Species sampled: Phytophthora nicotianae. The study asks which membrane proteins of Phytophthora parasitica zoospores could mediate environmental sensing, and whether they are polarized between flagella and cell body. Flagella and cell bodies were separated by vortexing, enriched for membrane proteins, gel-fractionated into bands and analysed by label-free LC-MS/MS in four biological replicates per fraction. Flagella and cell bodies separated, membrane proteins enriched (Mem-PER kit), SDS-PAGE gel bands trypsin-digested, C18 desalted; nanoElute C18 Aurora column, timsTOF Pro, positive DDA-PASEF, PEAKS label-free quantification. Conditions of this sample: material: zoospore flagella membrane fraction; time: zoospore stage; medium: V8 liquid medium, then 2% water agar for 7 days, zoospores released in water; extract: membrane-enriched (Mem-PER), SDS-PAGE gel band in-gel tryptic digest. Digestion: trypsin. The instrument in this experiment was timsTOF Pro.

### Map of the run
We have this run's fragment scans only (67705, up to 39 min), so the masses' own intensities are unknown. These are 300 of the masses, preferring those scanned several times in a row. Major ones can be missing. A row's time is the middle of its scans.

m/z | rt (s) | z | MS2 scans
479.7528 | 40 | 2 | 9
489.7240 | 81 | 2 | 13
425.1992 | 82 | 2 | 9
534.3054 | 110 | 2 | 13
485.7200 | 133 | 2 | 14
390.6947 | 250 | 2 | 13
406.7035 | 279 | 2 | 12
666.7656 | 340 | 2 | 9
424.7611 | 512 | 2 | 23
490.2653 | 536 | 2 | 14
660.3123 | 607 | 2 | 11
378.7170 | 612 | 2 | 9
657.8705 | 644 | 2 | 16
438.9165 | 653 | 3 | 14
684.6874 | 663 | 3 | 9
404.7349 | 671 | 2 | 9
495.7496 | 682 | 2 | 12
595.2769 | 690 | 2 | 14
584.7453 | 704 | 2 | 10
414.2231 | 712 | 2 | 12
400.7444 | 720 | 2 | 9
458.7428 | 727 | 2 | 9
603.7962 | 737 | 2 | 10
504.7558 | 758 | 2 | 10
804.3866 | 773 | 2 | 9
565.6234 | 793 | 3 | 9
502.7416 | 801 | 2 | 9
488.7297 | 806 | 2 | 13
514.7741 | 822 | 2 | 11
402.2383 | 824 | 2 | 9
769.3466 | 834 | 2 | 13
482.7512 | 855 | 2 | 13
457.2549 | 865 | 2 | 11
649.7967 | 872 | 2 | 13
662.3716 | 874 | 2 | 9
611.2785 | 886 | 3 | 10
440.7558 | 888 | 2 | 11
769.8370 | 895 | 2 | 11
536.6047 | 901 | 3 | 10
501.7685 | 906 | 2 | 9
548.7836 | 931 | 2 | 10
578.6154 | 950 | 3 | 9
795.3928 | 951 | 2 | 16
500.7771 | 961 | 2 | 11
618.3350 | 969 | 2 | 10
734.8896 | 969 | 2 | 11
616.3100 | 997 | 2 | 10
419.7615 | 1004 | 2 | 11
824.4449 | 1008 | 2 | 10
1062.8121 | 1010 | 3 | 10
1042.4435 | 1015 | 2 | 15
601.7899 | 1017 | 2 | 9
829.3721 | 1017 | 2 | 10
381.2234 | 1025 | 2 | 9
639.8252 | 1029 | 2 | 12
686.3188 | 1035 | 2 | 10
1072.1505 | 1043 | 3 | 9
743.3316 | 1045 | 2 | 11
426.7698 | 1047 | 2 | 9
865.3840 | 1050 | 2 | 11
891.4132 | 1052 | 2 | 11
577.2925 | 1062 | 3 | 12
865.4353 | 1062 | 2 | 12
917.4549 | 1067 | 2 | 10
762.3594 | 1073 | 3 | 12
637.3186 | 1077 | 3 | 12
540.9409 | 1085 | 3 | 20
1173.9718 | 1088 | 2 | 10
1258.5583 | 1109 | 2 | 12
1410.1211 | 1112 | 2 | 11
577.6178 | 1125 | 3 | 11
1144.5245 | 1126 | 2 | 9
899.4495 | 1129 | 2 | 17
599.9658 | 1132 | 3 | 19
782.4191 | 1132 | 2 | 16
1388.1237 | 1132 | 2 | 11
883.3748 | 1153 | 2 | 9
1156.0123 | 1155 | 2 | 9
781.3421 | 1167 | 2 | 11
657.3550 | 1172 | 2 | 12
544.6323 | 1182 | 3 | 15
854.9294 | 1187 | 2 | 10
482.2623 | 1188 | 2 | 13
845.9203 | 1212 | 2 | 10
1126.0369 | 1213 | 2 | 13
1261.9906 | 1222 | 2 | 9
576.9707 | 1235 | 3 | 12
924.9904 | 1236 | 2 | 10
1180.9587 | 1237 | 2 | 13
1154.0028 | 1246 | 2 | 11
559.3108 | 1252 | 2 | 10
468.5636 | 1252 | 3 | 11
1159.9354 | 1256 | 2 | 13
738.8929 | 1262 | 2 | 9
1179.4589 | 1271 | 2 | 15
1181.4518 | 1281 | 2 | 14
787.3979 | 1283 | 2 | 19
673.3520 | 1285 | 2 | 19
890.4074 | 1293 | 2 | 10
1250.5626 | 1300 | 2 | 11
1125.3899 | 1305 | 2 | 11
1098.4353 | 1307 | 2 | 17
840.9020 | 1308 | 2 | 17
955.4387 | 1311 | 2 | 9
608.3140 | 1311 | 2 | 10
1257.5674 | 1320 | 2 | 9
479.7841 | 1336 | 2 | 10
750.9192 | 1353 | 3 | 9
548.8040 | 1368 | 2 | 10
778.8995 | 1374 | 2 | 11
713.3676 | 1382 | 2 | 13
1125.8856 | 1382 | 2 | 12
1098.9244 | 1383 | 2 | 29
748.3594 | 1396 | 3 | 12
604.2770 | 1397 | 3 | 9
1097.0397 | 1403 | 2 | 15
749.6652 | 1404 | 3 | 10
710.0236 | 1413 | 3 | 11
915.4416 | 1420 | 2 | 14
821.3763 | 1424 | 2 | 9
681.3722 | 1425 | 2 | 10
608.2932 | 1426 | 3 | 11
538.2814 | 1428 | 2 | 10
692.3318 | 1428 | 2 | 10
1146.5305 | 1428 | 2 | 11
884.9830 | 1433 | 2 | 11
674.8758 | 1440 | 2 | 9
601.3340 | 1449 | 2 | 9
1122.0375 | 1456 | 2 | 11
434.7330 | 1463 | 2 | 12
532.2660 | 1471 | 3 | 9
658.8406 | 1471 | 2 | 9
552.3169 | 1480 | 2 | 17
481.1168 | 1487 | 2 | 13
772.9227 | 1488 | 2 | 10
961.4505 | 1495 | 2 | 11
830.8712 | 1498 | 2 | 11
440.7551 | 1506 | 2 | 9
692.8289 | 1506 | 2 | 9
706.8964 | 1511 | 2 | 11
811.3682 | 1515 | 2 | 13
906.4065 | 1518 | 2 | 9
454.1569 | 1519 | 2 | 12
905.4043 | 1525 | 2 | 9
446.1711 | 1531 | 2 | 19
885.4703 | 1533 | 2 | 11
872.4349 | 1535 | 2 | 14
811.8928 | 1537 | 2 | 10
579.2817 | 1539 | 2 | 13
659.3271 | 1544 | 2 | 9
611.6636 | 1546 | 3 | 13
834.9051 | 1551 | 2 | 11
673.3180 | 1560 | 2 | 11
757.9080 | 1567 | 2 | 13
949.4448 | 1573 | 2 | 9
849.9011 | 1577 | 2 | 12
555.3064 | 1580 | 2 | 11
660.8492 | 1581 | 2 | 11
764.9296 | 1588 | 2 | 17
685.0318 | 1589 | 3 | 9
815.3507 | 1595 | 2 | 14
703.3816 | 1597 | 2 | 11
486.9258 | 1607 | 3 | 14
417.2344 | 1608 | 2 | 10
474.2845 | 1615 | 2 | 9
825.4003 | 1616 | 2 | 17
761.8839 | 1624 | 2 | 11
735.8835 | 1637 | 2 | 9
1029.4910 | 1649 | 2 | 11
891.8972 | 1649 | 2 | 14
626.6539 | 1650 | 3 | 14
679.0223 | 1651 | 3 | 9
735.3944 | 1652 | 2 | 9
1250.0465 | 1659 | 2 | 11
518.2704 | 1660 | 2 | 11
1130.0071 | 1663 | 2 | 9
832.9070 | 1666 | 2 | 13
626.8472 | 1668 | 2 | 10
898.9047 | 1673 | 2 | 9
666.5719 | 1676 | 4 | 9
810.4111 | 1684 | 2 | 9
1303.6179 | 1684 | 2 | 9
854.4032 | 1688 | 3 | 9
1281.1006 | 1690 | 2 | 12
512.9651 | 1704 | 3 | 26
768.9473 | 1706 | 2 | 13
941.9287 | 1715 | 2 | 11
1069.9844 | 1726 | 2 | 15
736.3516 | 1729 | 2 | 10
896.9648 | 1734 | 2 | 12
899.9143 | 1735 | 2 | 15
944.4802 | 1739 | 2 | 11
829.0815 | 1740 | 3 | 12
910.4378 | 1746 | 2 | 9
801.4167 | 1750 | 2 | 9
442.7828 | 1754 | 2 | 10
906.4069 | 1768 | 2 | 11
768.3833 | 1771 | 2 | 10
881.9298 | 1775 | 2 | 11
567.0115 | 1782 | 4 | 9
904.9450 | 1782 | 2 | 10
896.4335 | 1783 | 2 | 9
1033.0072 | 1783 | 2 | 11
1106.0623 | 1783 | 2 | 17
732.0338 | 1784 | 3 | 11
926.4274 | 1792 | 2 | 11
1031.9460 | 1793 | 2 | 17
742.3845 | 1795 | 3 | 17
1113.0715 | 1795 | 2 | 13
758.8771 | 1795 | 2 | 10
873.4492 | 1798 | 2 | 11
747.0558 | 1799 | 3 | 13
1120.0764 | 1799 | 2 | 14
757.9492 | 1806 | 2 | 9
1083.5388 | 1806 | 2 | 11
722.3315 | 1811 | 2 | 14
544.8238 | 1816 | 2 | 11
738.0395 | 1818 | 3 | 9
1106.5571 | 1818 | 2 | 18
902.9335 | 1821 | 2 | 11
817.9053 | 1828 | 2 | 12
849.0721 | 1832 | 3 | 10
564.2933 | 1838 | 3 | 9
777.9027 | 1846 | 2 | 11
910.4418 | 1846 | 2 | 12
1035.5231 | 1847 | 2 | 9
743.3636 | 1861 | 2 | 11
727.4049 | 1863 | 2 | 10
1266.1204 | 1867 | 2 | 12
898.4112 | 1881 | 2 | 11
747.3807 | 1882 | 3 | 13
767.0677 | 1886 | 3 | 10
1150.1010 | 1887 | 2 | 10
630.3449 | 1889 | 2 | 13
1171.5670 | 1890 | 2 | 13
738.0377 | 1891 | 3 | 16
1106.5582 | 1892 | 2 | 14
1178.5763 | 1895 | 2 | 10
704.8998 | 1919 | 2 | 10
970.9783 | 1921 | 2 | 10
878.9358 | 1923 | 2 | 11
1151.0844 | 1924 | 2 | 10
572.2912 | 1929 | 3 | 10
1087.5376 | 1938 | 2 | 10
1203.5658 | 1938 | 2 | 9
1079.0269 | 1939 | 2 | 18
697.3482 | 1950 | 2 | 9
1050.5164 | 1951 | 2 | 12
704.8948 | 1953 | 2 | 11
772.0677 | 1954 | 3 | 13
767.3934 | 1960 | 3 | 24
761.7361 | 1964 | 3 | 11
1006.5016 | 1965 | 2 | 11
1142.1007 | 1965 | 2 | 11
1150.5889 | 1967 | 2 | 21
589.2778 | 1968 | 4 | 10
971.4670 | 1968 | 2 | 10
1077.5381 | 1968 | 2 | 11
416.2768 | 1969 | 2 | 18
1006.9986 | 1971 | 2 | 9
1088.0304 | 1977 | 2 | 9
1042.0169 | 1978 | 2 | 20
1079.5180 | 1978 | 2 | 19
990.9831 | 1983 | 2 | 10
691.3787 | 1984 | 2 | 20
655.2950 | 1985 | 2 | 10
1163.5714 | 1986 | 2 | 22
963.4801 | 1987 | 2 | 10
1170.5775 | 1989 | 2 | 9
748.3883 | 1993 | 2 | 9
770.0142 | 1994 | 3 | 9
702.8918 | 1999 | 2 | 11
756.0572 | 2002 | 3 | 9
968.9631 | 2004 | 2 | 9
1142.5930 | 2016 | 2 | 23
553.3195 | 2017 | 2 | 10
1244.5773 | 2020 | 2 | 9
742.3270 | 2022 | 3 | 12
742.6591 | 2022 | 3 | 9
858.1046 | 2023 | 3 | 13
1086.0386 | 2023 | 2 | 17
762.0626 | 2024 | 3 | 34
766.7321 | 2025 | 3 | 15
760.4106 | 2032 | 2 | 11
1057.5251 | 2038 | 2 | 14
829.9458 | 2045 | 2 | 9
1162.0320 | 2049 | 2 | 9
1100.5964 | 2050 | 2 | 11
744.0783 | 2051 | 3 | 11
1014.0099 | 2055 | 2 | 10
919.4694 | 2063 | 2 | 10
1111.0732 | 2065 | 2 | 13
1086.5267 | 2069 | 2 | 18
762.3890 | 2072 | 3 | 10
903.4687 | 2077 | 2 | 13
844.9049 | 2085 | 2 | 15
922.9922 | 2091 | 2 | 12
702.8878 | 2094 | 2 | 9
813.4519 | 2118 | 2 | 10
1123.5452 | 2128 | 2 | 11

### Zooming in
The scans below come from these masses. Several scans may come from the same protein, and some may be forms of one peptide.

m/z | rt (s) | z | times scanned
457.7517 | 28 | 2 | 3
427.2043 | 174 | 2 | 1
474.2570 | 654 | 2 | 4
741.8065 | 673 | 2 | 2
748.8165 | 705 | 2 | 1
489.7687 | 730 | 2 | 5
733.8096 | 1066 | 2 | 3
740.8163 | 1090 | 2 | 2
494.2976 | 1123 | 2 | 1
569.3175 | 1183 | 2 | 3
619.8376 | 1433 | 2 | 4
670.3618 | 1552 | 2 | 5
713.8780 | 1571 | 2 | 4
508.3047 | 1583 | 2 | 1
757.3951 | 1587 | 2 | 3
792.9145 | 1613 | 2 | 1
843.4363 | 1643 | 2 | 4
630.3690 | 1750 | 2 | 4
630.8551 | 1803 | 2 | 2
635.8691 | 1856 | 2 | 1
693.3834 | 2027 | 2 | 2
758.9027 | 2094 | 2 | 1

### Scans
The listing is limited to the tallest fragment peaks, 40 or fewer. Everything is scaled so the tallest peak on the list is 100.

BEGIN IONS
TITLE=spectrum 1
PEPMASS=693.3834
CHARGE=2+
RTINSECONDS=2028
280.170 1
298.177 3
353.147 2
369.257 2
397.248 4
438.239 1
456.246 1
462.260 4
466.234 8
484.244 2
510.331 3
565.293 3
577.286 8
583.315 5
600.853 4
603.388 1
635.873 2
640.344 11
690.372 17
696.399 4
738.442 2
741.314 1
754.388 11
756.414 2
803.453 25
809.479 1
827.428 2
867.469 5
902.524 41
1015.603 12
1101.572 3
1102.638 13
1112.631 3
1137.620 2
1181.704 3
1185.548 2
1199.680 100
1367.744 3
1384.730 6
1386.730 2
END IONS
Peaks accounted for: y4 (462.26), y5 (577.29), y6 (690.37), y7 (803.45), y8 (902.52), y9 (1015.60), y10 (1102.64), y11 (1199.68), y12++ (635.87), b5 (484.24), b6 (583.32), b7 (696.40), b8 (809.48), y11-H2O (1181.70), b4-H2O (353.15), b5-H2O (466.23), b6-H2O (565.29), a5 (456.25), internal PSI (298.18), internal PSIV (397.25), internal PSIVI (510.33)
Candidate: DAPSIVILDSVEK
Probability: 0.99

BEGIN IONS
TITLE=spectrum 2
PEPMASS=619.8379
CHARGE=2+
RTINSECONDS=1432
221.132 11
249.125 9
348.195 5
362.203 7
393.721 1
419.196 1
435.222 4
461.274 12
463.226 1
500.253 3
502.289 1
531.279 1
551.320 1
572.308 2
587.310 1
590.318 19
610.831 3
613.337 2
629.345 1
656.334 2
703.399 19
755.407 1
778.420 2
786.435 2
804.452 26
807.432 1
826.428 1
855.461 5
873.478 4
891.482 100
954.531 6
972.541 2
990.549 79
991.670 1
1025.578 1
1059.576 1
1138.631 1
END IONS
Peaks accounted for: y4 (362.20), y5 (461.27), y6 (590.32), y7 (703.40), y8 (804.45), y9 (891.48), y10 (990.55), b2 (249.13), b3 (348.20), b4 (435.22), y6-H2O (572.31), y8-H2O (786.44), y8-H2O++ (393.72), y9-H2O (873.48), y10-H2O (972.54), a2 (221.13), p-H2O++ (610.83)
Candidate: TFVSTIEVGSAK
Probability: 0.99

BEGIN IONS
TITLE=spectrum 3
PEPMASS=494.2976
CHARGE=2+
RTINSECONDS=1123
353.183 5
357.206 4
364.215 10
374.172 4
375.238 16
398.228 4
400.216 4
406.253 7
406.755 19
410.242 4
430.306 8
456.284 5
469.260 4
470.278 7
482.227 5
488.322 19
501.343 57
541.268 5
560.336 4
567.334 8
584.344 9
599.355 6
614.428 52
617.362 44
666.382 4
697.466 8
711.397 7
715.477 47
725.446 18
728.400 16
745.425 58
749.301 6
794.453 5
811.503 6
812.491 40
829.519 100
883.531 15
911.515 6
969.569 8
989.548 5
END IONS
Peaks accounted for: y4 (430.31), y5 (501.34), y6 (614.43), y7 (715.48), y8 (829.52), b4 (374.17), y7-H2O (697.47), y8-H2O (811.50), y8-NH3 (812.49), y8-NH3++ (406.76), y9-NH3 (883.53), b6-NH3 (541.27)
Candidate: SANTLALAVK
Probability: 0.99

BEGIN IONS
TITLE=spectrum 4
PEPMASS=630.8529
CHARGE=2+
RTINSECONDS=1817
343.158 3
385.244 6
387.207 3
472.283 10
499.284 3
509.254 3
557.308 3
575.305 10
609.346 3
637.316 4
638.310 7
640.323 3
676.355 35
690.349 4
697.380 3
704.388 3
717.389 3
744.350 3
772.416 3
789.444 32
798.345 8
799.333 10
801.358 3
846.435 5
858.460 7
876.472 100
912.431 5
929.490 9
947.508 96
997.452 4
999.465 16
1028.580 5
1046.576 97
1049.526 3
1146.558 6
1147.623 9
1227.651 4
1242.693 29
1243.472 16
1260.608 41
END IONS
Peaks accounted for: y5 (575.31), y6 (676.36), y7 (789.44), y8 (876.47), y9 (947.51), y10 (1046.58), y11 (1147.62), b4 (385.24), b5 (472.28), y7-NH3 (772.42), y8-H2O (858.46), y9-H2O (929.49)
Candidate: LTVASLTELN[+0.9840]AK
Probability: 0.90

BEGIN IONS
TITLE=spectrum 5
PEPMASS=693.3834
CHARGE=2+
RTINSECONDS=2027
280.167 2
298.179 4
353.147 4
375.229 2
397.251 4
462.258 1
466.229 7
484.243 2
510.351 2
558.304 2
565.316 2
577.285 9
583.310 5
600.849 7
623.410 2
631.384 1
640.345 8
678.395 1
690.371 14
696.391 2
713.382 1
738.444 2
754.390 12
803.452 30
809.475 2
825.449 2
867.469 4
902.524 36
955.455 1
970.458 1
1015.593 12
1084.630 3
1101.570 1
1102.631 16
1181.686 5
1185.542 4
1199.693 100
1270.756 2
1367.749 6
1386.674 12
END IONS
The same precursor as scan 1 and at about the same time. Recurring here: that scan's y4, y5, y6, y7, y8, y9, y10 and y11.
Peaks accounted for: y3 (375.23), y4 (462.26), y5 (577.29), y6 (690.37), y7 (803.45), y8 (902.52), y9 (1015.59), y10 (1102.63), y11 (1199.69), b5 (484.24), b6 (583.31), b7 (696.39), b8 (809.48), y10-H2O (1084.63), y11-H2O (1181.69), b4-H2O (353.15), b5-H2O (466.23), b7-H2O (678.40), internal PSI-H2O (280.17), internal PSI (298.18)
Candidate: DAPSIVILDSVEK
Probability: 0.99

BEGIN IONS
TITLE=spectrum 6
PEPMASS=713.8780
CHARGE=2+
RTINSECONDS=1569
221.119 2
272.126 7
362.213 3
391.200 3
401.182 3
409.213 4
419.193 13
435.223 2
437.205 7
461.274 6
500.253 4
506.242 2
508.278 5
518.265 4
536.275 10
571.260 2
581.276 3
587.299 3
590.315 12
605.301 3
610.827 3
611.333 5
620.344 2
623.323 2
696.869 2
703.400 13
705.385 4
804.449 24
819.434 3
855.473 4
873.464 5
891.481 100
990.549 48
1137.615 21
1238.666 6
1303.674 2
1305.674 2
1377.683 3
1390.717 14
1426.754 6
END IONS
Relative to scan 2, this peptide measures about 188.08 Da heavier. Recurring here: scan 2's y5, y6, y7, y8, y9 and y10. Shifted by that mass: that scan's b2 to 437.21 (b4 here), b3 to 536.28 (b5 here).
Peaks accounted for: y5 (461.27), y6 (590.32), y7 (703.40), y8 (804.45), y9 (891.48), y10 (990.55), y11 (1137.62), y12 (1238.67), b4 (437.21), b5 (536.28), y9-H2O (873.46), y12-H2O++ (610.83), b3-H2O (272.13), b4-H2O (419.19), b5-H2O (518.27), b6-H2O (605.30), b8-H2O (819.43), a5 (508.28), p (1426.75), internal TFVS (435.22)
Candidate: STTFVSTIEVGSAK
Probability: 0.99

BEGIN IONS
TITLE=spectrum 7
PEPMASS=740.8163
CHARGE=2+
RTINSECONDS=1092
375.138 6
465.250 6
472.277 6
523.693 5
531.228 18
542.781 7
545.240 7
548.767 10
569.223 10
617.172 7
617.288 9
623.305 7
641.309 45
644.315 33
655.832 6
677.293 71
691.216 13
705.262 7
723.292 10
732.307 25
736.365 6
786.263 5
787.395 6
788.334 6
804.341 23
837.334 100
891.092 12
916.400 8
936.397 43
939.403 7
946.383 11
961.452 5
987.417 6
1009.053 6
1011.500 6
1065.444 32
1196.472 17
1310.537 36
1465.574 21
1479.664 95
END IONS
Peaks accounted for: y6 (677.29), y7 (837.33), y8 (936.40), y9 (1065.44), y10 (1196.47), y11 (1310.54), b5 (545.24), b6 (644.32), b7 (804.34), p-NH3++ (732.31), internal NME (375.14)
Candidate: GLNMEVC[+57.0215]PSGDC[+71.0371]K
Probability: 0.70

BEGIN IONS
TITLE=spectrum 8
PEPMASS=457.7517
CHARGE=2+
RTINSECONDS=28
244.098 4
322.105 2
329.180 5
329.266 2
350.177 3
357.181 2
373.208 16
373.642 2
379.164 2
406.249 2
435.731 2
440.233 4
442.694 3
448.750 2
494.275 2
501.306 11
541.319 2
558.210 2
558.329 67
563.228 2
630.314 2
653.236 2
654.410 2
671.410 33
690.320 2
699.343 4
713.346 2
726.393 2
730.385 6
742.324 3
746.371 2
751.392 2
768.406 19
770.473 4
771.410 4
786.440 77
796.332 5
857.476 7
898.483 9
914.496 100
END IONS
Peaks accounted for: y3 (373.21), y4 (501.31), y5 (558.33), y6 (671.41), y7 (786.44), y8 (857.48), b3 (244.10), b4 (357.18), p-H2O++ (448.75), p (914.50)
Candidate: GADIGKPEK
Probability: 0.99

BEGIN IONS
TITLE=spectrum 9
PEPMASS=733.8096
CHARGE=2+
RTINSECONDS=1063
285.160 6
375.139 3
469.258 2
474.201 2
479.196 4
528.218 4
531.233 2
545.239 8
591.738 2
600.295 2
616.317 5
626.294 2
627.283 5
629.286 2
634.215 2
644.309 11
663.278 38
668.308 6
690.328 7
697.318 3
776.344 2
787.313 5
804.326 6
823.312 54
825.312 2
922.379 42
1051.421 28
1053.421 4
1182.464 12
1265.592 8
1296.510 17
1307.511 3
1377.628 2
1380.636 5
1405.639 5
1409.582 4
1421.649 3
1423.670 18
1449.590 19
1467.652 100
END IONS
Peaks accounted for: y4 (479.20), y6 (663.28), y7 (823.31), y8 (922.38), y9 (1051.42), y10 (1182.46), y10++ (591.74), y11 (1296.51), y12 (1409.58), b3 (285.16), b5 (545.24), b6 (644.31), b7 (804.33), b5-NH3 (528.22), b6-H2O (626.29), b6-NH3 (627.28), b7-NH3 (787.31), a6 (616.32), a7 (776.34), internal NMEV (474.20)
Candidate: GLNMEVC[+57.0215]PSGDC[+57.0215]K
Probability: 0.99

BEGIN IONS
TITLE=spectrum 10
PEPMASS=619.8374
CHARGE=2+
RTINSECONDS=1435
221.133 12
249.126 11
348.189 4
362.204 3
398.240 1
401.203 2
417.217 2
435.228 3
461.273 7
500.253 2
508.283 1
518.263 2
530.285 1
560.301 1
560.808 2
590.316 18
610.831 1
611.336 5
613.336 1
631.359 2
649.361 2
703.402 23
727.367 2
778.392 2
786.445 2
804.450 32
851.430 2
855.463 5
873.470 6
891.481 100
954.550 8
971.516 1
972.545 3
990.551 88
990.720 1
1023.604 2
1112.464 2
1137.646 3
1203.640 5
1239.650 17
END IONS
Same precursor as scan 2 and at about the same time. Recurring here: scan 2's b4, y4, y5, y6, y7, y8, y9 and y10.
Peaks accounted for: y4 (362.20), y5 (461.27), y6 (590.32), y7 (703.40), y8 (804.45), y9 (891.48), y10 (990.55), b2 (249.13), b3 (348.19), b4 (435.23), b6 (649.36), b7 (778.39), y8-H2O (786.45), y9-H2O (873.47), y10-H2O (972.55), y11-H2O++ (560.30), b4-H2O (417.22), b5-H2O (518.26), p-H2O++ (610.83)
Candidate: TFVSTIEVGSAK
Probability: 0.99

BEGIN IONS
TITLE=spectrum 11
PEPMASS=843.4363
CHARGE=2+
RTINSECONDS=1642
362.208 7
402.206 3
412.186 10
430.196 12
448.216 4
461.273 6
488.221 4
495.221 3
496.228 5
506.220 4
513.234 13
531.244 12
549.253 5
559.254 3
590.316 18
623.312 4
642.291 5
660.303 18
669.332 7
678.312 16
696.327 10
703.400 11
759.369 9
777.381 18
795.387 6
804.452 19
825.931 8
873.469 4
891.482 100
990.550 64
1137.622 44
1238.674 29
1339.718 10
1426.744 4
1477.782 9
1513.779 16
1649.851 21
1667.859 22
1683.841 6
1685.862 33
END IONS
Relative to scan 6, this peptide measures about 259.12 Da heavier. Shared peaks include that scan's y5, y6, y7, y8, y9, y10, y11 and y12. Shifted by that mass: scan 6's b4 to 696.33 (b7 here), b5 to 795.39 (b8 here).
Peaks accounted for: y4 (362.21), y5 (461.27), y6 (590.32), y7 (703.40), y8 (804.45), y9 (891.48), y10 (990.55), y11 (1137.62), y12 (1238.67), y13 (1339.72), y14 (1426.74), y15 (1513.78), b6 (549.25), b7 (696.33), b8 (795.39), y9-H2O (873.47), b5-H2O (430.20), b6-H2O (531.24), b7-H2O (678.31), b8-H2O (777.38), p (1685.86)
Candidate: TASSTTFVSTIEVGSAK
Probability: 0.99

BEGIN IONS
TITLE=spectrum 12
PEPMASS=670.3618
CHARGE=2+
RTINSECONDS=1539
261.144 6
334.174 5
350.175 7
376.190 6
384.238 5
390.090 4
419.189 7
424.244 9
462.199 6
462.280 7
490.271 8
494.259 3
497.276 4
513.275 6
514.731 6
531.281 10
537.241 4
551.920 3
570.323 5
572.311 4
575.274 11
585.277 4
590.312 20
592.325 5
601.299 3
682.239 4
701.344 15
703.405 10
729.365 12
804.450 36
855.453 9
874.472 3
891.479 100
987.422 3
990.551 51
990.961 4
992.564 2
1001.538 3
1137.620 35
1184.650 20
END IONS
Relative to scan 6, the neutral mass is about 87.03 Da lighter. Recurring here: that scan's y6, y7, y8, y9, y10 and y11. Moved by the same mass: scan 6's b4 to 350.18 (b3 here).
Peaks accounted for: y6 (590.31), y7 (703.41), y8 (804.45), y9 (891.48), y10 (990.55), y11 (1137.62), b3 (350.18), y6-H2O (572.31)
Candidate: TTFVSTIEVGSAK
Probability: 0.99

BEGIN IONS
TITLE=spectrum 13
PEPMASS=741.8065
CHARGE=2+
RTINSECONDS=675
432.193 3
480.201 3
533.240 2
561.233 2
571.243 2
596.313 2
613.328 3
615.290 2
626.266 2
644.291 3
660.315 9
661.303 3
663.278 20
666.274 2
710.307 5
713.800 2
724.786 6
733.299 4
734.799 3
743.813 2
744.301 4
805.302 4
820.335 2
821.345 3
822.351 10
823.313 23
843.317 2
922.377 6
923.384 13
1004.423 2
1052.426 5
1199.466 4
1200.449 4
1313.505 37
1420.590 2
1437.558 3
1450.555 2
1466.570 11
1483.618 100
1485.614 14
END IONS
Against scan 9, the neutral mass is about 15.99 Da heavier. Shared peaks include that scan's y6, y7 and y8. Shifted by that mass: scan 9's b5 to 561.23, b7 to 820.34.
Peaks accounted for: y6 (663.28), y7 (823.31), y8 (922.38), b4 (432.19), b5 (561.23), b7 (820.34), b9 (1004.42), y7-H2O (805.30), a5 (533.24), p-NH3++ (733.30)
Candidate: GLNM[+15.9949]EVC[+57.0215]PSGDC[+57.0215]K
Probability: 0.90

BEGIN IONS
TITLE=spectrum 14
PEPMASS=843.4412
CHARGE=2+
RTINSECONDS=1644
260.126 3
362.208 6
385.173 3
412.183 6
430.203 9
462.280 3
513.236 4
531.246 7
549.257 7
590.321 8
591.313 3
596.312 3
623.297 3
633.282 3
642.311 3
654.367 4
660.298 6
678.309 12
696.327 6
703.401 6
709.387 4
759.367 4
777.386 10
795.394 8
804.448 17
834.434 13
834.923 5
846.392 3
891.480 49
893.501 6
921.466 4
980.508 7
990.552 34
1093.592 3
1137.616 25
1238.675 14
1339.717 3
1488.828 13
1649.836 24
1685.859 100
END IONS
Same precursor as scan 11 and at about the same time. The peaks in common include scan 11's y6, y7, y8, y9, y10, y11, y12 and y13.
Peaks accounted for: y4 (362.21), y6 (590.32), y7 (703.40), y8 (804.45), y9 (891.48), y10 (990.55), y11 (1137.62), y12 (1238.68), y13 (1339.72), b3 (260.13), b6 (549.26), b7 (696.33), b8 (795.39), b5-H2O (430.20), b6-H2O (531.25), b7-H2O (678.31), b8-H2O (777.39), p-H2O++ (834.43), p-NH3++ (834.92)
Candidate: TASSTTFVSTIEVGSAK
Probability: 0.99

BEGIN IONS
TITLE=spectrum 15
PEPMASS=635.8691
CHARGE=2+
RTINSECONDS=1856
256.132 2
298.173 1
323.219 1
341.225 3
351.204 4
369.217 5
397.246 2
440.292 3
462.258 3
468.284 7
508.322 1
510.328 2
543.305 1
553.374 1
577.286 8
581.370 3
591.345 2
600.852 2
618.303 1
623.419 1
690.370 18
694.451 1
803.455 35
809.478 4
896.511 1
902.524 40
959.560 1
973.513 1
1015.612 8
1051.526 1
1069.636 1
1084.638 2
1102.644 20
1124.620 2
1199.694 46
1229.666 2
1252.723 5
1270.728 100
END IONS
Against scan 1, this peptide measures about 115.03 Da lighter. Shared peaks include that scan's y4, y5, y6, y7, y8, y9, y10 and y11. Shifted by that mass: scan 1's b5 to 369.22 (b4 here), b6 to 468.28 (b5 here), b7 to 581.37 (b6 here), b8 to 694.45 (b7 here).
Peaks accounted for: y4 (462.26), y5 (577.29), y6 (690.37), y7 (803.46), y8 (902.52), y9 (1015.61), y10 (1102.64), y11 (1199.69), b3 (256.13), b4 (369.22), b5 (468.28), b6 (581.37), b7 (694.45), b8 (809.48), b9 (896.51), b11 (1124.62), y10-H2O (1084.64), y10-NH3++ (543.31), y11-H2O++ (591.35), b4-H2O (351.20), a5 (440.29), a6 (553.37), p (1270.73), internal PSIV (397.25), internal PSIVI (510.33), internal PSIVIL (623.42)
Candidate: APSIVILDSVEK
Probability: 0.99

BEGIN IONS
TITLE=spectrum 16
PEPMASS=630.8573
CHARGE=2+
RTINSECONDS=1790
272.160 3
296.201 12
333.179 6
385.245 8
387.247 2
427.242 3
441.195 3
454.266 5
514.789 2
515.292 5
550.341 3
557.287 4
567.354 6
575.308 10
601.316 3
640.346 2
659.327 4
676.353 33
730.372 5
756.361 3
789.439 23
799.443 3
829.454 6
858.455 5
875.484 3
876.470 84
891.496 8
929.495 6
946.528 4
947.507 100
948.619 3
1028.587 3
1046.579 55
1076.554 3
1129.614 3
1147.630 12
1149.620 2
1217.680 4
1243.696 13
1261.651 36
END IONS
Same precursor as scan 4 and at about the same time. Recurring here: scan 4's b4, y5, y6, y7, y8, y9, y10 and y11.
Peaks accounted for: y3 (333.18), y5 (575.31), y6 (676.35), y7 (789.44), y8 (876.47), y9 (947.51), y10 (1046.58), y11 (1147.63), b4 (385.25), y6-NH3 (659.33), y8-H2O (858.46), y9-H2O (929.50), y10-H2O++ (514.79), y11-H2O (1129.61), b3-H2O (296.20), b5-H2O (454.27), b6-H2O (567.35), internal TVA (272.16)
Candidate: LTVASLTELN[+0.9840]AK
Probability: 0.95

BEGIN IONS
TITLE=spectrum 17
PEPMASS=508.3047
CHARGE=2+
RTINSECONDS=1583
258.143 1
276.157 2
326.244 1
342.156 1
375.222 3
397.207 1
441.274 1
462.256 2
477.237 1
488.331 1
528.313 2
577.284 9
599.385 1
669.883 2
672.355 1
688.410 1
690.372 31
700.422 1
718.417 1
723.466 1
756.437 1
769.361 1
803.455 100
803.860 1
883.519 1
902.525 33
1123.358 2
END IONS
Compared with scan 15, the neutral mass is about 255.13 Da lighter. The peaks in common include scan 15's y4, y5, y6, y7 and y8. Shifted by that mass: that scan's b6 to 326.24 (b3 here).
Peaks accounted for: y2 (276.16), y3 (375.22), y4 (462.26), y5 (577.28), y6 (690.37), y7 (803.46), y8 (902.53), b3 (326.24), y2-H2O (258.14), y6-H2O (672.36), internal VILD (441.27)
Candidate: IVILDSVEK
Probability: 0.99

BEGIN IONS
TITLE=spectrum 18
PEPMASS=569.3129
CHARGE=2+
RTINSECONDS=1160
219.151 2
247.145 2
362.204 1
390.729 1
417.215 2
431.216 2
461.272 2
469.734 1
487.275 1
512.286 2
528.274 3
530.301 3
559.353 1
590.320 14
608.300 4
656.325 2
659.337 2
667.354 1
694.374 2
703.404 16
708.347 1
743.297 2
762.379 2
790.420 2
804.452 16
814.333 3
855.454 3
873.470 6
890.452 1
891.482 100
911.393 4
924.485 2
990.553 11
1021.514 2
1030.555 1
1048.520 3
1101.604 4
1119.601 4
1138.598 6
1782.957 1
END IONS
Against scan 10, this peptide measures about 101.05 Da lighter. Recurring here: scan 10's y4, y5, y6, y7, y8, y9 and y10. Shifted by that mass: scan 10's b3 to 247.15 (b2 here).
Peaks accounted for: y4 (362.20), y5 (461.27), y6 (590.32), y7 (703.40), y8 (804.45), y9 (891.48), y10 (990.55), b2 (247.15), y9-H2O (873.47), b4-H2O (417.22), b5-H2O (530.30), b6-H2O (659.34), a2 (219.15), internal STIE (431.22)
Candidate: FVSTIEVGSAK
Probability: 0.99

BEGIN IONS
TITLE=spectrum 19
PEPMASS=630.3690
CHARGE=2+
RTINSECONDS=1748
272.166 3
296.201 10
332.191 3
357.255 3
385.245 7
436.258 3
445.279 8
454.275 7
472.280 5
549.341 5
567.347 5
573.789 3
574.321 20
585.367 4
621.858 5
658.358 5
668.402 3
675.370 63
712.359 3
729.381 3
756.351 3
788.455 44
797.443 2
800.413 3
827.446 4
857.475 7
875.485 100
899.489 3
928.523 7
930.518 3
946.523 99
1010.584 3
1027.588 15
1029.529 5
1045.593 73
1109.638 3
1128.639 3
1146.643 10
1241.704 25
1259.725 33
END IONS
Relative to scan 4, the neutral mass is about 0.97 Da lighter. Shared peaks include that scan's b4 and b5. Shifted by that mass: that scan's y8 to 875.49, y9 to 946.52, y10 to 1045.59, y11 to 1146.64.
Peaks accounted for: y3 (332.19), y4 (445.28), y5 (574.32), y6 (675.37), y7 (788.46), y8 (875.49), y9 (946.52), y10 (1045.59), y11 (1146.64), b4 (385.25), b5 (472.28), b6 (585.37), y8-H2O (857.48), y10-H2O (1027.59), y11-H2O (1128.64), b3-H2O (296.20), b6-H2O (567.35), b7-H2O (668.40), b8-H2O (797.44), p-NH3++ (621.86), p (1259.73)
Candidate: LTVASLTELNAK
Probability: 0.99

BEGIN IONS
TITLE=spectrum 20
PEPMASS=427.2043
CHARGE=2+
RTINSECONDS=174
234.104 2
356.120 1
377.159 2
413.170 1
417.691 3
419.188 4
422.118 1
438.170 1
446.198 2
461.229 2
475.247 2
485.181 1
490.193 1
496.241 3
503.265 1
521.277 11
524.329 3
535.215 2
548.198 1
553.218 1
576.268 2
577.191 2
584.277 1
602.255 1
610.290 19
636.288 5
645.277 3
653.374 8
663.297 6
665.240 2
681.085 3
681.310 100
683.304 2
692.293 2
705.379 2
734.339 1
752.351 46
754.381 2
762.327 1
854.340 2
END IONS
Peaks accounted for: y4 (496.24), y5 (610.29), y6 (681.31), y7 (752.35), y6-H2O (663.30), y7-H2O (734.34), b6-H2O (602.26)
Candidate: TAANFDSK
Probability: 0.30

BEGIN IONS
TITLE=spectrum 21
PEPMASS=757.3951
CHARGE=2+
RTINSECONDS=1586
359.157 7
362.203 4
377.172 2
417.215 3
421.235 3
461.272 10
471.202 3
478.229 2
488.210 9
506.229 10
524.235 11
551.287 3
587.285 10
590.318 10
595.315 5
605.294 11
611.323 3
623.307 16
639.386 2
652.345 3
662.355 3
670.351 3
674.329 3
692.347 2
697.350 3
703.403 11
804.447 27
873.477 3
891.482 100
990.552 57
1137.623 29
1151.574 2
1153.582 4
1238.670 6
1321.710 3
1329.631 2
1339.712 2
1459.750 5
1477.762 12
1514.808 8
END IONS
Against scan 6, the neutral mass is about 87.03 Da heavier. Recurring here: that scan's y5, y6, y7, y8, y9, y10, y11 and y12. Shifted by that mass: scan 6's b4 to 524.24 (b5 here), b5 to 623.31 (b6 here).
Peaks accounted for: y4 (362.20), y5 (461.27), y6 (590.32), y7 (703.40), y8 (804.45), y9 (891.48), y10 (990.55), y11 (1137.62), y12 (1238.67), y13 (1339.71), y13++ (670.35), b4 (377.17), b5 (524.24), b6 (623.31), y9-H2O (873.48), y12-NH3++ (611.32), y13-H2O (1321.71), b4-H2O (359.16), b5-H2O (506.23), b6-H2O (605.29), a6 (595.32)
Candidate: SSTTFVSTIEVGSAK
Probability: 0.99

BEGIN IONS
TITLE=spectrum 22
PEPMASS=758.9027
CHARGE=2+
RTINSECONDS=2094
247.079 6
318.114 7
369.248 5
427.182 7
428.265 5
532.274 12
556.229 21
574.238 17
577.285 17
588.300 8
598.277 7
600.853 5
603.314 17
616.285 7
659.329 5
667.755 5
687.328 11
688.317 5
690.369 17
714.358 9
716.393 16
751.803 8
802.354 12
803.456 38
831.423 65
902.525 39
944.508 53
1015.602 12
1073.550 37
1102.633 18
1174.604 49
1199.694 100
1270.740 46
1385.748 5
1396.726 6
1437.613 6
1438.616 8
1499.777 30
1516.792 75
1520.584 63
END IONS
Relative to scan 1, this peptide measures about 131.04 Da heavier. Recurring here: that scan's y5, y6, y7, y8, y9, y10 and y11. Moved by the same mass: scan 1's b6 to 714.36 (b7 here).
Peaks accounted for: y5 (577.29), y6 (690.37), y7 (803.46), y8 (902.53), y9 (1015.60), y10 (1102.63), y11 (1199.69), y12 (1270.74), y13 (1385.75), b2 (247.08), b3 (318.11), b7 (714.36), p (1516.79)
Candidate: MDAPSIVILDSVEK
Probability: 0.99

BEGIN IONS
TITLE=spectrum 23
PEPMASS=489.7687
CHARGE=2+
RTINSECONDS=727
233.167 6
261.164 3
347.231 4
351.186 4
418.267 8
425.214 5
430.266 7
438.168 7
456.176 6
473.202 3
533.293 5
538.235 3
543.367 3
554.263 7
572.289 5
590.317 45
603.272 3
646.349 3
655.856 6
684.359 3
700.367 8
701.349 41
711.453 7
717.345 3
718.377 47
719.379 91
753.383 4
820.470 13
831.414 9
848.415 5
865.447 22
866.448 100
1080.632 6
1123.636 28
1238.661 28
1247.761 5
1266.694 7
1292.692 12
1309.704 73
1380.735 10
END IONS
Peaks accounted for: y3 (347.23), y4 (418.27), y5 (533.29), y6 (590.32), y7 (718.38), y8 (865.45), b2 (261.16), y7-H2O (700.37), y7-NH3 (701.35), y8-NH3 (848.42), a2 (233.17)
Candidate: IFQGDATVK
Probability: 0.99

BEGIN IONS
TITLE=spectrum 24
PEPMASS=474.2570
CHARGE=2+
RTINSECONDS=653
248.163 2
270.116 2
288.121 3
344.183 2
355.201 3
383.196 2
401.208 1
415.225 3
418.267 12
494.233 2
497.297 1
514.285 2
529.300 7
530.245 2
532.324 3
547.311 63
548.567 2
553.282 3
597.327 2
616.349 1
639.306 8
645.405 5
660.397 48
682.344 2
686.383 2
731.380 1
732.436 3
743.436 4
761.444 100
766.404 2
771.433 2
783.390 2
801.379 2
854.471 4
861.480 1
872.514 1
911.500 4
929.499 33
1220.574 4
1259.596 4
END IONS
Peaks accounted for: y2 (248.16), y4 (418.27), y5 (547.31), y6 (660.40), y7 (761.44), b3 (288.12), b4 (401.21), b5 (530.25), y5-H2O (529.30), y7-H2O (743.44), b4-H2O (383.20), b7-H2O (682.34), b8-H2O (783.39), internal ETI (344.18)
Candidate: GETIEAVTK
Probability: 0.99

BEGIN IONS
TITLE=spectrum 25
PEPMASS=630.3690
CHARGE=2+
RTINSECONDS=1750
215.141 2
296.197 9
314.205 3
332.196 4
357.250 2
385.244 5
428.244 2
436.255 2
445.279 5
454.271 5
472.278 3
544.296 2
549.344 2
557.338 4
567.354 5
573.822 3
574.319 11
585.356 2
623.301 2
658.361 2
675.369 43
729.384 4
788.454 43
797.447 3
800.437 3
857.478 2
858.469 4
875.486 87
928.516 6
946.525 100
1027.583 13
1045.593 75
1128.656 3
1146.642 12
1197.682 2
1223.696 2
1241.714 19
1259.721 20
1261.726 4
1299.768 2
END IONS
The same precursor as scan 19 and at about the same time. Shared peaks include scan 19's y4, y5, y6, y7, y8, y9, y10 and y11.
Peaks accounted for: y3 (332.20), y4 (445.28), y5 (574.32), y6 (675.37), y7 (788.45), y8 (875.49), y9 (946.53), y10 (1045.59), y11 (1146.64), y11++ (573.82), b2 (215.14), b3 (314.21), b4 (385.24), b5 (472.28), b6 (585.36), y8-H2O (857.48), y8-NH3 (858.47), y9-H2O (928.52), y10-H2O (1027.58), b3-H2O (296.20), b5-H2O (454.27), b6-H2O (567.35), b8-H2O (797.45), a4 (357.25), p (1259.72)
Candidate: LTVASLTELNAK
Probability: 0.99

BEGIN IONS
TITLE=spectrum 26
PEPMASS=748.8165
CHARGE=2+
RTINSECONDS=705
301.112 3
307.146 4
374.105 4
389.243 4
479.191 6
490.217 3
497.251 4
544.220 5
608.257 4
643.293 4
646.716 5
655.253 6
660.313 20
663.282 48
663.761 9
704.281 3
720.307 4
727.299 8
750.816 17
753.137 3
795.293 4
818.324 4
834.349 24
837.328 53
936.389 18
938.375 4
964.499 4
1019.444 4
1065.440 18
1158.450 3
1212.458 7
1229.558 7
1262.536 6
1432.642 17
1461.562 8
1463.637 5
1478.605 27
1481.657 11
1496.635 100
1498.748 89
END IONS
Relative to scan 13, this peptide measures about 14.02 Da heavier. Recurring here: that scan's y6. Moved by the same mass: scan 13's b7 to 834.35, y7 to 837.33, y8 to 936.39.
Peaks accounted for: y2 (307.15), y4 (479.19), y6 (663.28), y7 (837.33), y8 (936.39), y9 (1065.44), y10 (1212.46), y11++ (663.76), y12++ (720.31), b6 (660.31), b7 (834.35), y11-NH3++ (655.25), b5-NH3 (544.22), p (1496.64)
Candidate: GLNM[+15.9949]EVC[+71.0371]PSGDC[+57.0215]K
Probability: 0.90

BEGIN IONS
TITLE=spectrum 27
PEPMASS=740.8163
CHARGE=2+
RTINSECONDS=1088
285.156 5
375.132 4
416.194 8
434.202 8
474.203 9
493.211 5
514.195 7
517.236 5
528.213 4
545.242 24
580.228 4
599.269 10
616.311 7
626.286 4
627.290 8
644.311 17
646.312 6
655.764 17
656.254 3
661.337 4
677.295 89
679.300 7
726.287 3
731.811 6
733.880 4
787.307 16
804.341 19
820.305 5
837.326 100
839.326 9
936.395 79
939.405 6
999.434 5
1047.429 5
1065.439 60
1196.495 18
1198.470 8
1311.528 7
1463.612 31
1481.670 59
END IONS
Compared with scan 9, this peptide measures about 14.01 Da heavier. Shared peaks include that scan's b3, b5, b6 and b7. Shifted by that mass: scan 9's y4 to 493.21, y6 to 677.30, y7 to 837.33, y8 to 936.40, y9 to 1065.44.
Peaks accounted for: y4 (493.21), y6 (677.30), y7 (837.33), y8 (936.40), y9 (1065.44), y11++ (655.76), b3 (285.16), b4 (416.19), b5 (545.24), b6 (644.31), b7 (804.34), y7-NH3 (820.31), y9-H2O (1047.43), b5-NH3 (528.21), b6-NH3 (627.29), b7-NH3 (787.31), a6 (616.31), p-H2O++ (731.81), internal NME (375.13), internal NMEV (474.20)
Candidate: GLNMEVC[+57.0215]PSGDC[+71.0371]K
Probability: 0.70

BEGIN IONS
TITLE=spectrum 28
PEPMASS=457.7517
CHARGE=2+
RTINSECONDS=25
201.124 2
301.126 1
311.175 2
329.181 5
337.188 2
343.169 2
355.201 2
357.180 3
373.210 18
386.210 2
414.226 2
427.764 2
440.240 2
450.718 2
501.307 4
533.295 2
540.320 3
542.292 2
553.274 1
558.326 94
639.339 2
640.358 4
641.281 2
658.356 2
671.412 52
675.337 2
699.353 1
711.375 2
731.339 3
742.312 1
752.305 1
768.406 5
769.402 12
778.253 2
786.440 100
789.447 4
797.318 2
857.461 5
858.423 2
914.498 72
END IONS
Same precursor as scan 8 and at about the same time. Shared peaks include scan 8's b4, y3, y4, y5, y6, y7 and y8.
Peaks accounted for: y3 (373.21), y4 (501.31), y5 (558.33), y6 (671.41), y7 (786.44), y8 (857.46), b4 (357.18), b6 (542.29), b7 (639.34), y3-H2O (355.20), y5-H2O (540.32), y7-NH3 (769.40), b7-H2O++ (311.18), a4 (329.18), p (914.50)
Candidate: GADIGKPEK
Probability: 0.99

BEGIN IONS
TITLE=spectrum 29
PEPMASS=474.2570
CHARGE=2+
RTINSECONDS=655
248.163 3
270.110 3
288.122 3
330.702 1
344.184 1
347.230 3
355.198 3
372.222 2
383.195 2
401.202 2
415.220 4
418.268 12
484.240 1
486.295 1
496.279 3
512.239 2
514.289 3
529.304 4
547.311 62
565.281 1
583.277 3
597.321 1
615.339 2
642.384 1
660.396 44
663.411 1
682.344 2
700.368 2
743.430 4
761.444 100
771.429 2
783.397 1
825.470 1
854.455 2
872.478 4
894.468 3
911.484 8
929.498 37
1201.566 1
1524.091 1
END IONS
Same precursor as scan 24 and at about the same time. Recurring here: scan 24's b3, b4, y2, y4, y5, y6 and y7.
Peaks accounted for: y2 (248.16), y3 (347.23), y4 (418.27), y5 (547.31), y6 (660.40), y6++ (330.70), y7 (761.44), b3 (288.12), b4 (401.20), y5-H2O (529.30), y6-H2O (642.38), y7-H2O (743.43), y7-H2O++ (372.22), y8-H2O (872.48), b3-H2O (270.11), b4-H2O (383.20), b5-H2O (512.24), b6-H2O (583.28), b7-H2O (682.34), b8-H2O (783.40), internal ETI (344.18), internal TIEA (415.22)
Candidate: GETIEAVTK
Probability: 0.99

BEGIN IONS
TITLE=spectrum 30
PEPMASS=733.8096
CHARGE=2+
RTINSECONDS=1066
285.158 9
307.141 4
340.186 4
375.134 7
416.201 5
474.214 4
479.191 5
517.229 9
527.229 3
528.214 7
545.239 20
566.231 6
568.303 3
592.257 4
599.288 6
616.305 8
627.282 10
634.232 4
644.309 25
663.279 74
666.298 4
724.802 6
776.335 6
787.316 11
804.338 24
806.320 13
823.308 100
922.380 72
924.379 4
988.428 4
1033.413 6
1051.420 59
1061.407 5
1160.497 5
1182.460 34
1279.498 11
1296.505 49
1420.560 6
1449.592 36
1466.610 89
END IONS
Same precursor as scan 9 and at about the same time. Recurring here: that scan's b7, y4, y6, y7, y8, y9, y10 and y11.
Peaks accounted for: y2 (307.14), y4 (479.19), y5 (566.23), y6 (663.28), y7 (823.31), y8 (922.38), y9 (1051.42), y10 (1182.46), y11 (1296.51), b3 (285.16), b4 (416.20), b5 (545.24), b6 (644.31), b7 (804.34), b9 (988.43), y9-H2O (1033.41), b5-H2O (527.23), b5-NH3 (528.21), b6-NH3 (627.28), b7-NH3 (787.32), p-H2O++ (724.80), p (1466.61), internal NME (375.13)
Candidate: GLNMEVC[+57.0215]PSGDC[+57.0215]K
Probability: 0.99

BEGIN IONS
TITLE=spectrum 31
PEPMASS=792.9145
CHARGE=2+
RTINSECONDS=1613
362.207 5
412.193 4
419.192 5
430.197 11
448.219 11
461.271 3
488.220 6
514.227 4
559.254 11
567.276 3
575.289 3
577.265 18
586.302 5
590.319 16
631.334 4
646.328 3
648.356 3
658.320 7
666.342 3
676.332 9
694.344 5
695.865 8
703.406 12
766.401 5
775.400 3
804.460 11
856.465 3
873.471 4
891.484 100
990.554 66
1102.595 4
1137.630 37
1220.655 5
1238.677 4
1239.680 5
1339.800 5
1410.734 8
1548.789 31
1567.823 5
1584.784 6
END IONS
Relative to scan 21, the neutral mass is about 71.04 Da heavier. The peaks in common include scan 21's y5, y6, y7, y8, y9, y10, y11 and y12. Moved by the same mass: that scan's b6 to 694.34 (b7 here).
Peaks accounted for: y4 (362.21), y5 (461.27), y6 (590.32), y7 (703.41), y8 (804.46), y9 (891.48), y10 (990.55), y11 (1137.63), y12 (1238.68), b7 (694.34), y9-H2O (873.47), y12-H2O (1220.66), b5-H2O (430.20), b6-H2O (577.27), b7-H2O (676.33), y12 iso1 (1239.68)
Candidate: ASSTTFVSTIEVGSAK
Probability: 0.99

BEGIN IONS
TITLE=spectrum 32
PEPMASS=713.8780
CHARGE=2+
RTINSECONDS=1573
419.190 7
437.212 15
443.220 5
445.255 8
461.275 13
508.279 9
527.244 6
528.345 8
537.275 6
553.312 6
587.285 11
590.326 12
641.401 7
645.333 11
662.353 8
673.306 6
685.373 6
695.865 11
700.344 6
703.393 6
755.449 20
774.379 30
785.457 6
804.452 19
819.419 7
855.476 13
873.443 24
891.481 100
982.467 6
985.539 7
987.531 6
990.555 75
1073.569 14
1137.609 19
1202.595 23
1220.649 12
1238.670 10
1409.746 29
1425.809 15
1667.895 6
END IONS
Same precursor as scan 6 and at about the same time. The peaks in common include that scan's y5, y6, y7, y8, y9, y10, y11 and y12.
Peaks accounted for: y5 (461.28), y6 (590.33), y7 (703.39), y8 (804.45), y9 (891.48), y10 (990.56), y11 (1137.61), y12 (1238.67), b4 (437.21), y12-H2O (1220.65), b4-H2O (419.19), b8-H2O (819.42)
Candidate: STTFVSTIEVGSAK
Probability: 0.99

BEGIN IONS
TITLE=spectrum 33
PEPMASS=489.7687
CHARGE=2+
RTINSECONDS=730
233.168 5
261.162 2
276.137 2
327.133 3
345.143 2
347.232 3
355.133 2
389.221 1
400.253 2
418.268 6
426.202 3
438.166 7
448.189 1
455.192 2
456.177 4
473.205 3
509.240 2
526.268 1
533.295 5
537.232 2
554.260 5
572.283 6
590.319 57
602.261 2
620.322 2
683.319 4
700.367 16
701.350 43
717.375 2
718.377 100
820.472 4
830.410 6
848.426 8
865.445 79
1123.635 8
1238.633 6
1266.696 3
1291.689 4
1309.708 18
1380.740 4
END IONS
The same precursor as scan 23 and at about the same time. Shared peaks include that scan's b2, y3, y4, y5, y6, y7 and y8.
Peaks accounted for: y3 (347.23), y4 (418.27), y5 (533.30), y6 (590.32), y7 (718.38), y8 (865.45), b2 (261.16), b3 (389.22), y4-H2O (400.25), y7-H2O (700.37), y7-NH3 (701.35), y8-NH3 (848.43), a2 (233.17), internal FQ (276.14), internal GDAT (345.14), internal FQGD (448.19)
Candidate: IFQGDATVK
Probability: 0.99

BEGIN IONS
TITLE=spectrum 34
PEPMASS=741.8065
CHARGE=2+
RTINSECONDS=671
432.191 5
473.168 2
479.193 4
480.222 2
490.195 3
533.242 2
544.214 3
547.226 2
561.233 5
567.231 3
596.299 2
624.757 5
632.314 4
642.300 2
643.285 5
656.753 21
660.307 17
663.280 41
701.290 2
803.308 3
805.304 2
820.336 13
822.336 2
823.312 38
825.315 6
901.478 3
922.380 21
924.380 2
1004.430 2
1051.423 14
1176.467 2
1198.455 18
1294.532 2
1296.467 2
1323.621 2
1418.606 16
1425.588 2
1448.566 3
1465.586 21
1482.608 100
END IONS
Same precursor as scan 13 and at about the same time. Recurring here: that scan's b4, b5, b7, b9, y6, y7 and y8.
Peaks accounted for: y4 (479.19), y6 (663.28), y7 (823.31), y8 (922.38), y9 (1051.42), y10 (1198.46), y11++ (656.75), y12 (1425.59), b4 (432.19), b5 (561.23), b6 (660.31), b7 (820.34), b9 (1004.43), b11 (1176.47), y7-H2O (805.30), y11-CH4SO++ (624.76), b5-NH3 (544.21), b6-H2O (642.30), b6-NH3 (643.29), b7-NH3 (803.31), a5 (533.24), a6 (632.31), p (1482.61), internal NM[+15.9949]EV (490.20)
Candidate: GLNM[+15.9949]EVC[+57.0215]PSGDC[+57.0215]K
Probability: 0.99

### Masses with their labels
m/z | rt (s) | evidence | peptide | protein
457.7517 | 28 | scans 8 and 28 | GADIGKPEK | Uncharacterized protein (A0A0W8CAT1)
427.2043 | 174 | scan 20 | TAANFDSK (only a guess) | Uncharacterized protein (A0A0W8CAT1), if the peptide is right
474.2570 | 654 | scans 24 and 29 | GETIEAVTK | Uncharacterized protein (A0A0W8CAT1)
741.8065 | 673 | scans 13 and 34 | GLNM[+15.9949]EVC[+57.0215]PSGDC[+57.0215]K | Uncharacterized protein (A0A0W8CAT1)
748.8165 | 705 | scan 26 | GLNM[+15.9949]EVC[+71.0371]PSGDC[+57.0215]K | Uncharacterized protein (A0A0W8CAT1)
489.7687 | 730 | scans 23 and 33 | IFQGDATVK | Uncharacterized protein (A0A0W8CAT1)
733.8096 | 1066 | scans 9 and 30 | GLNMEVC[+57.0215]PSGDC[+57.0215]K | Uncharacterized protein (A0A0W8CAT1)
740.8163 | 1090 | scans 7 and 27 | GLNMEVC[+57.0215]PSGDC[+71.0371]K (uncertain) | Uncharacterized protein (A0A0W8CAT1), if the peptide is right
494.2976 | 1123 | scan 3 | SANTLALAVK | Uncharacterized protein (A0A0W8CAT1)
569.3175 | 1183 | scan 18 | FVSTIEVGSAK | Uncharacterized protein (A0A0W8CAT1)
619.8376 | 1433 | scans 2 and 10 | TFVSTIEVGSAK | Uncharacterized protein (A0A0W8CAT1)
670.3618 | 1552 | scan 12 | TTFVSTIEVGSAK | Uncharacterized protein (A0A0W8CAT1)
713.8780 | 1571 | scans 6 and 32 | STTFVSTIEVGSAK | Uncharacterized protein (A0A0W8CAT1)
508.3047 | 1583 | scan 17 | IVILDSVEK | Uncharacterized protein (A0A0W8CAT1)
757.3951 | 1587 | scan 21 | SSTTFVSTIEVGSAK | Uncharacterized protein (A0A0W8CAT1)
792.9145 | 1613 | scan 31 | ASSTTFVSTIEVGSAK | Uncharacterized protein (A0A0W8CAT1)
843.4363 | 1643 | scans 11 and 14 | TASSTTFVSTIEVGSAK | Uncharacterized protein (A0A0W8CAT1)
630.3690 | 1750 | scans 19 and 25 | LTVASLTELNAK | Uncharacterized protein (A0A0W8CAT1)
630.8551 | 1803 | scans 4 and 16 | LTVASLTELN[+0.9840]AK | Uncharacterized protein (A0A0W8CAT1)
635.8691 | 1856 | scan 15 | APSIVILDSVEK | Uncharacterized protein (A0A0W8CAT1)
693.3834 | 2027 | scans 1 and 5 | DAPSIVILDSVEK | Uncharacterized protein (A0A0W8CAT1)
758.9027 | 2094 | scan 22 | MDAPSIVILDSVEK | Uncharacterized protein (A0A0W8CAT1)

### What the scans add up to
- Scans 1, 2, 3, 4, 5, 6, 8, 9, 10, 11, 12, 13, 14, 15, 16, 17, 18, 19, 21, 22, 23, 24, 25, 26, 28, 29, 30, 31, 32, 33 and 34: 17 peptides of Uncharacterized protein (AM587_10007398, A0A0W8CAT1). These scans cover residues 55-67, 74-94, 114-130, 141-149, 176-185, 193-201 and 224-237 of its 329 residues. Scans 7, 20 and 27 may belong here too.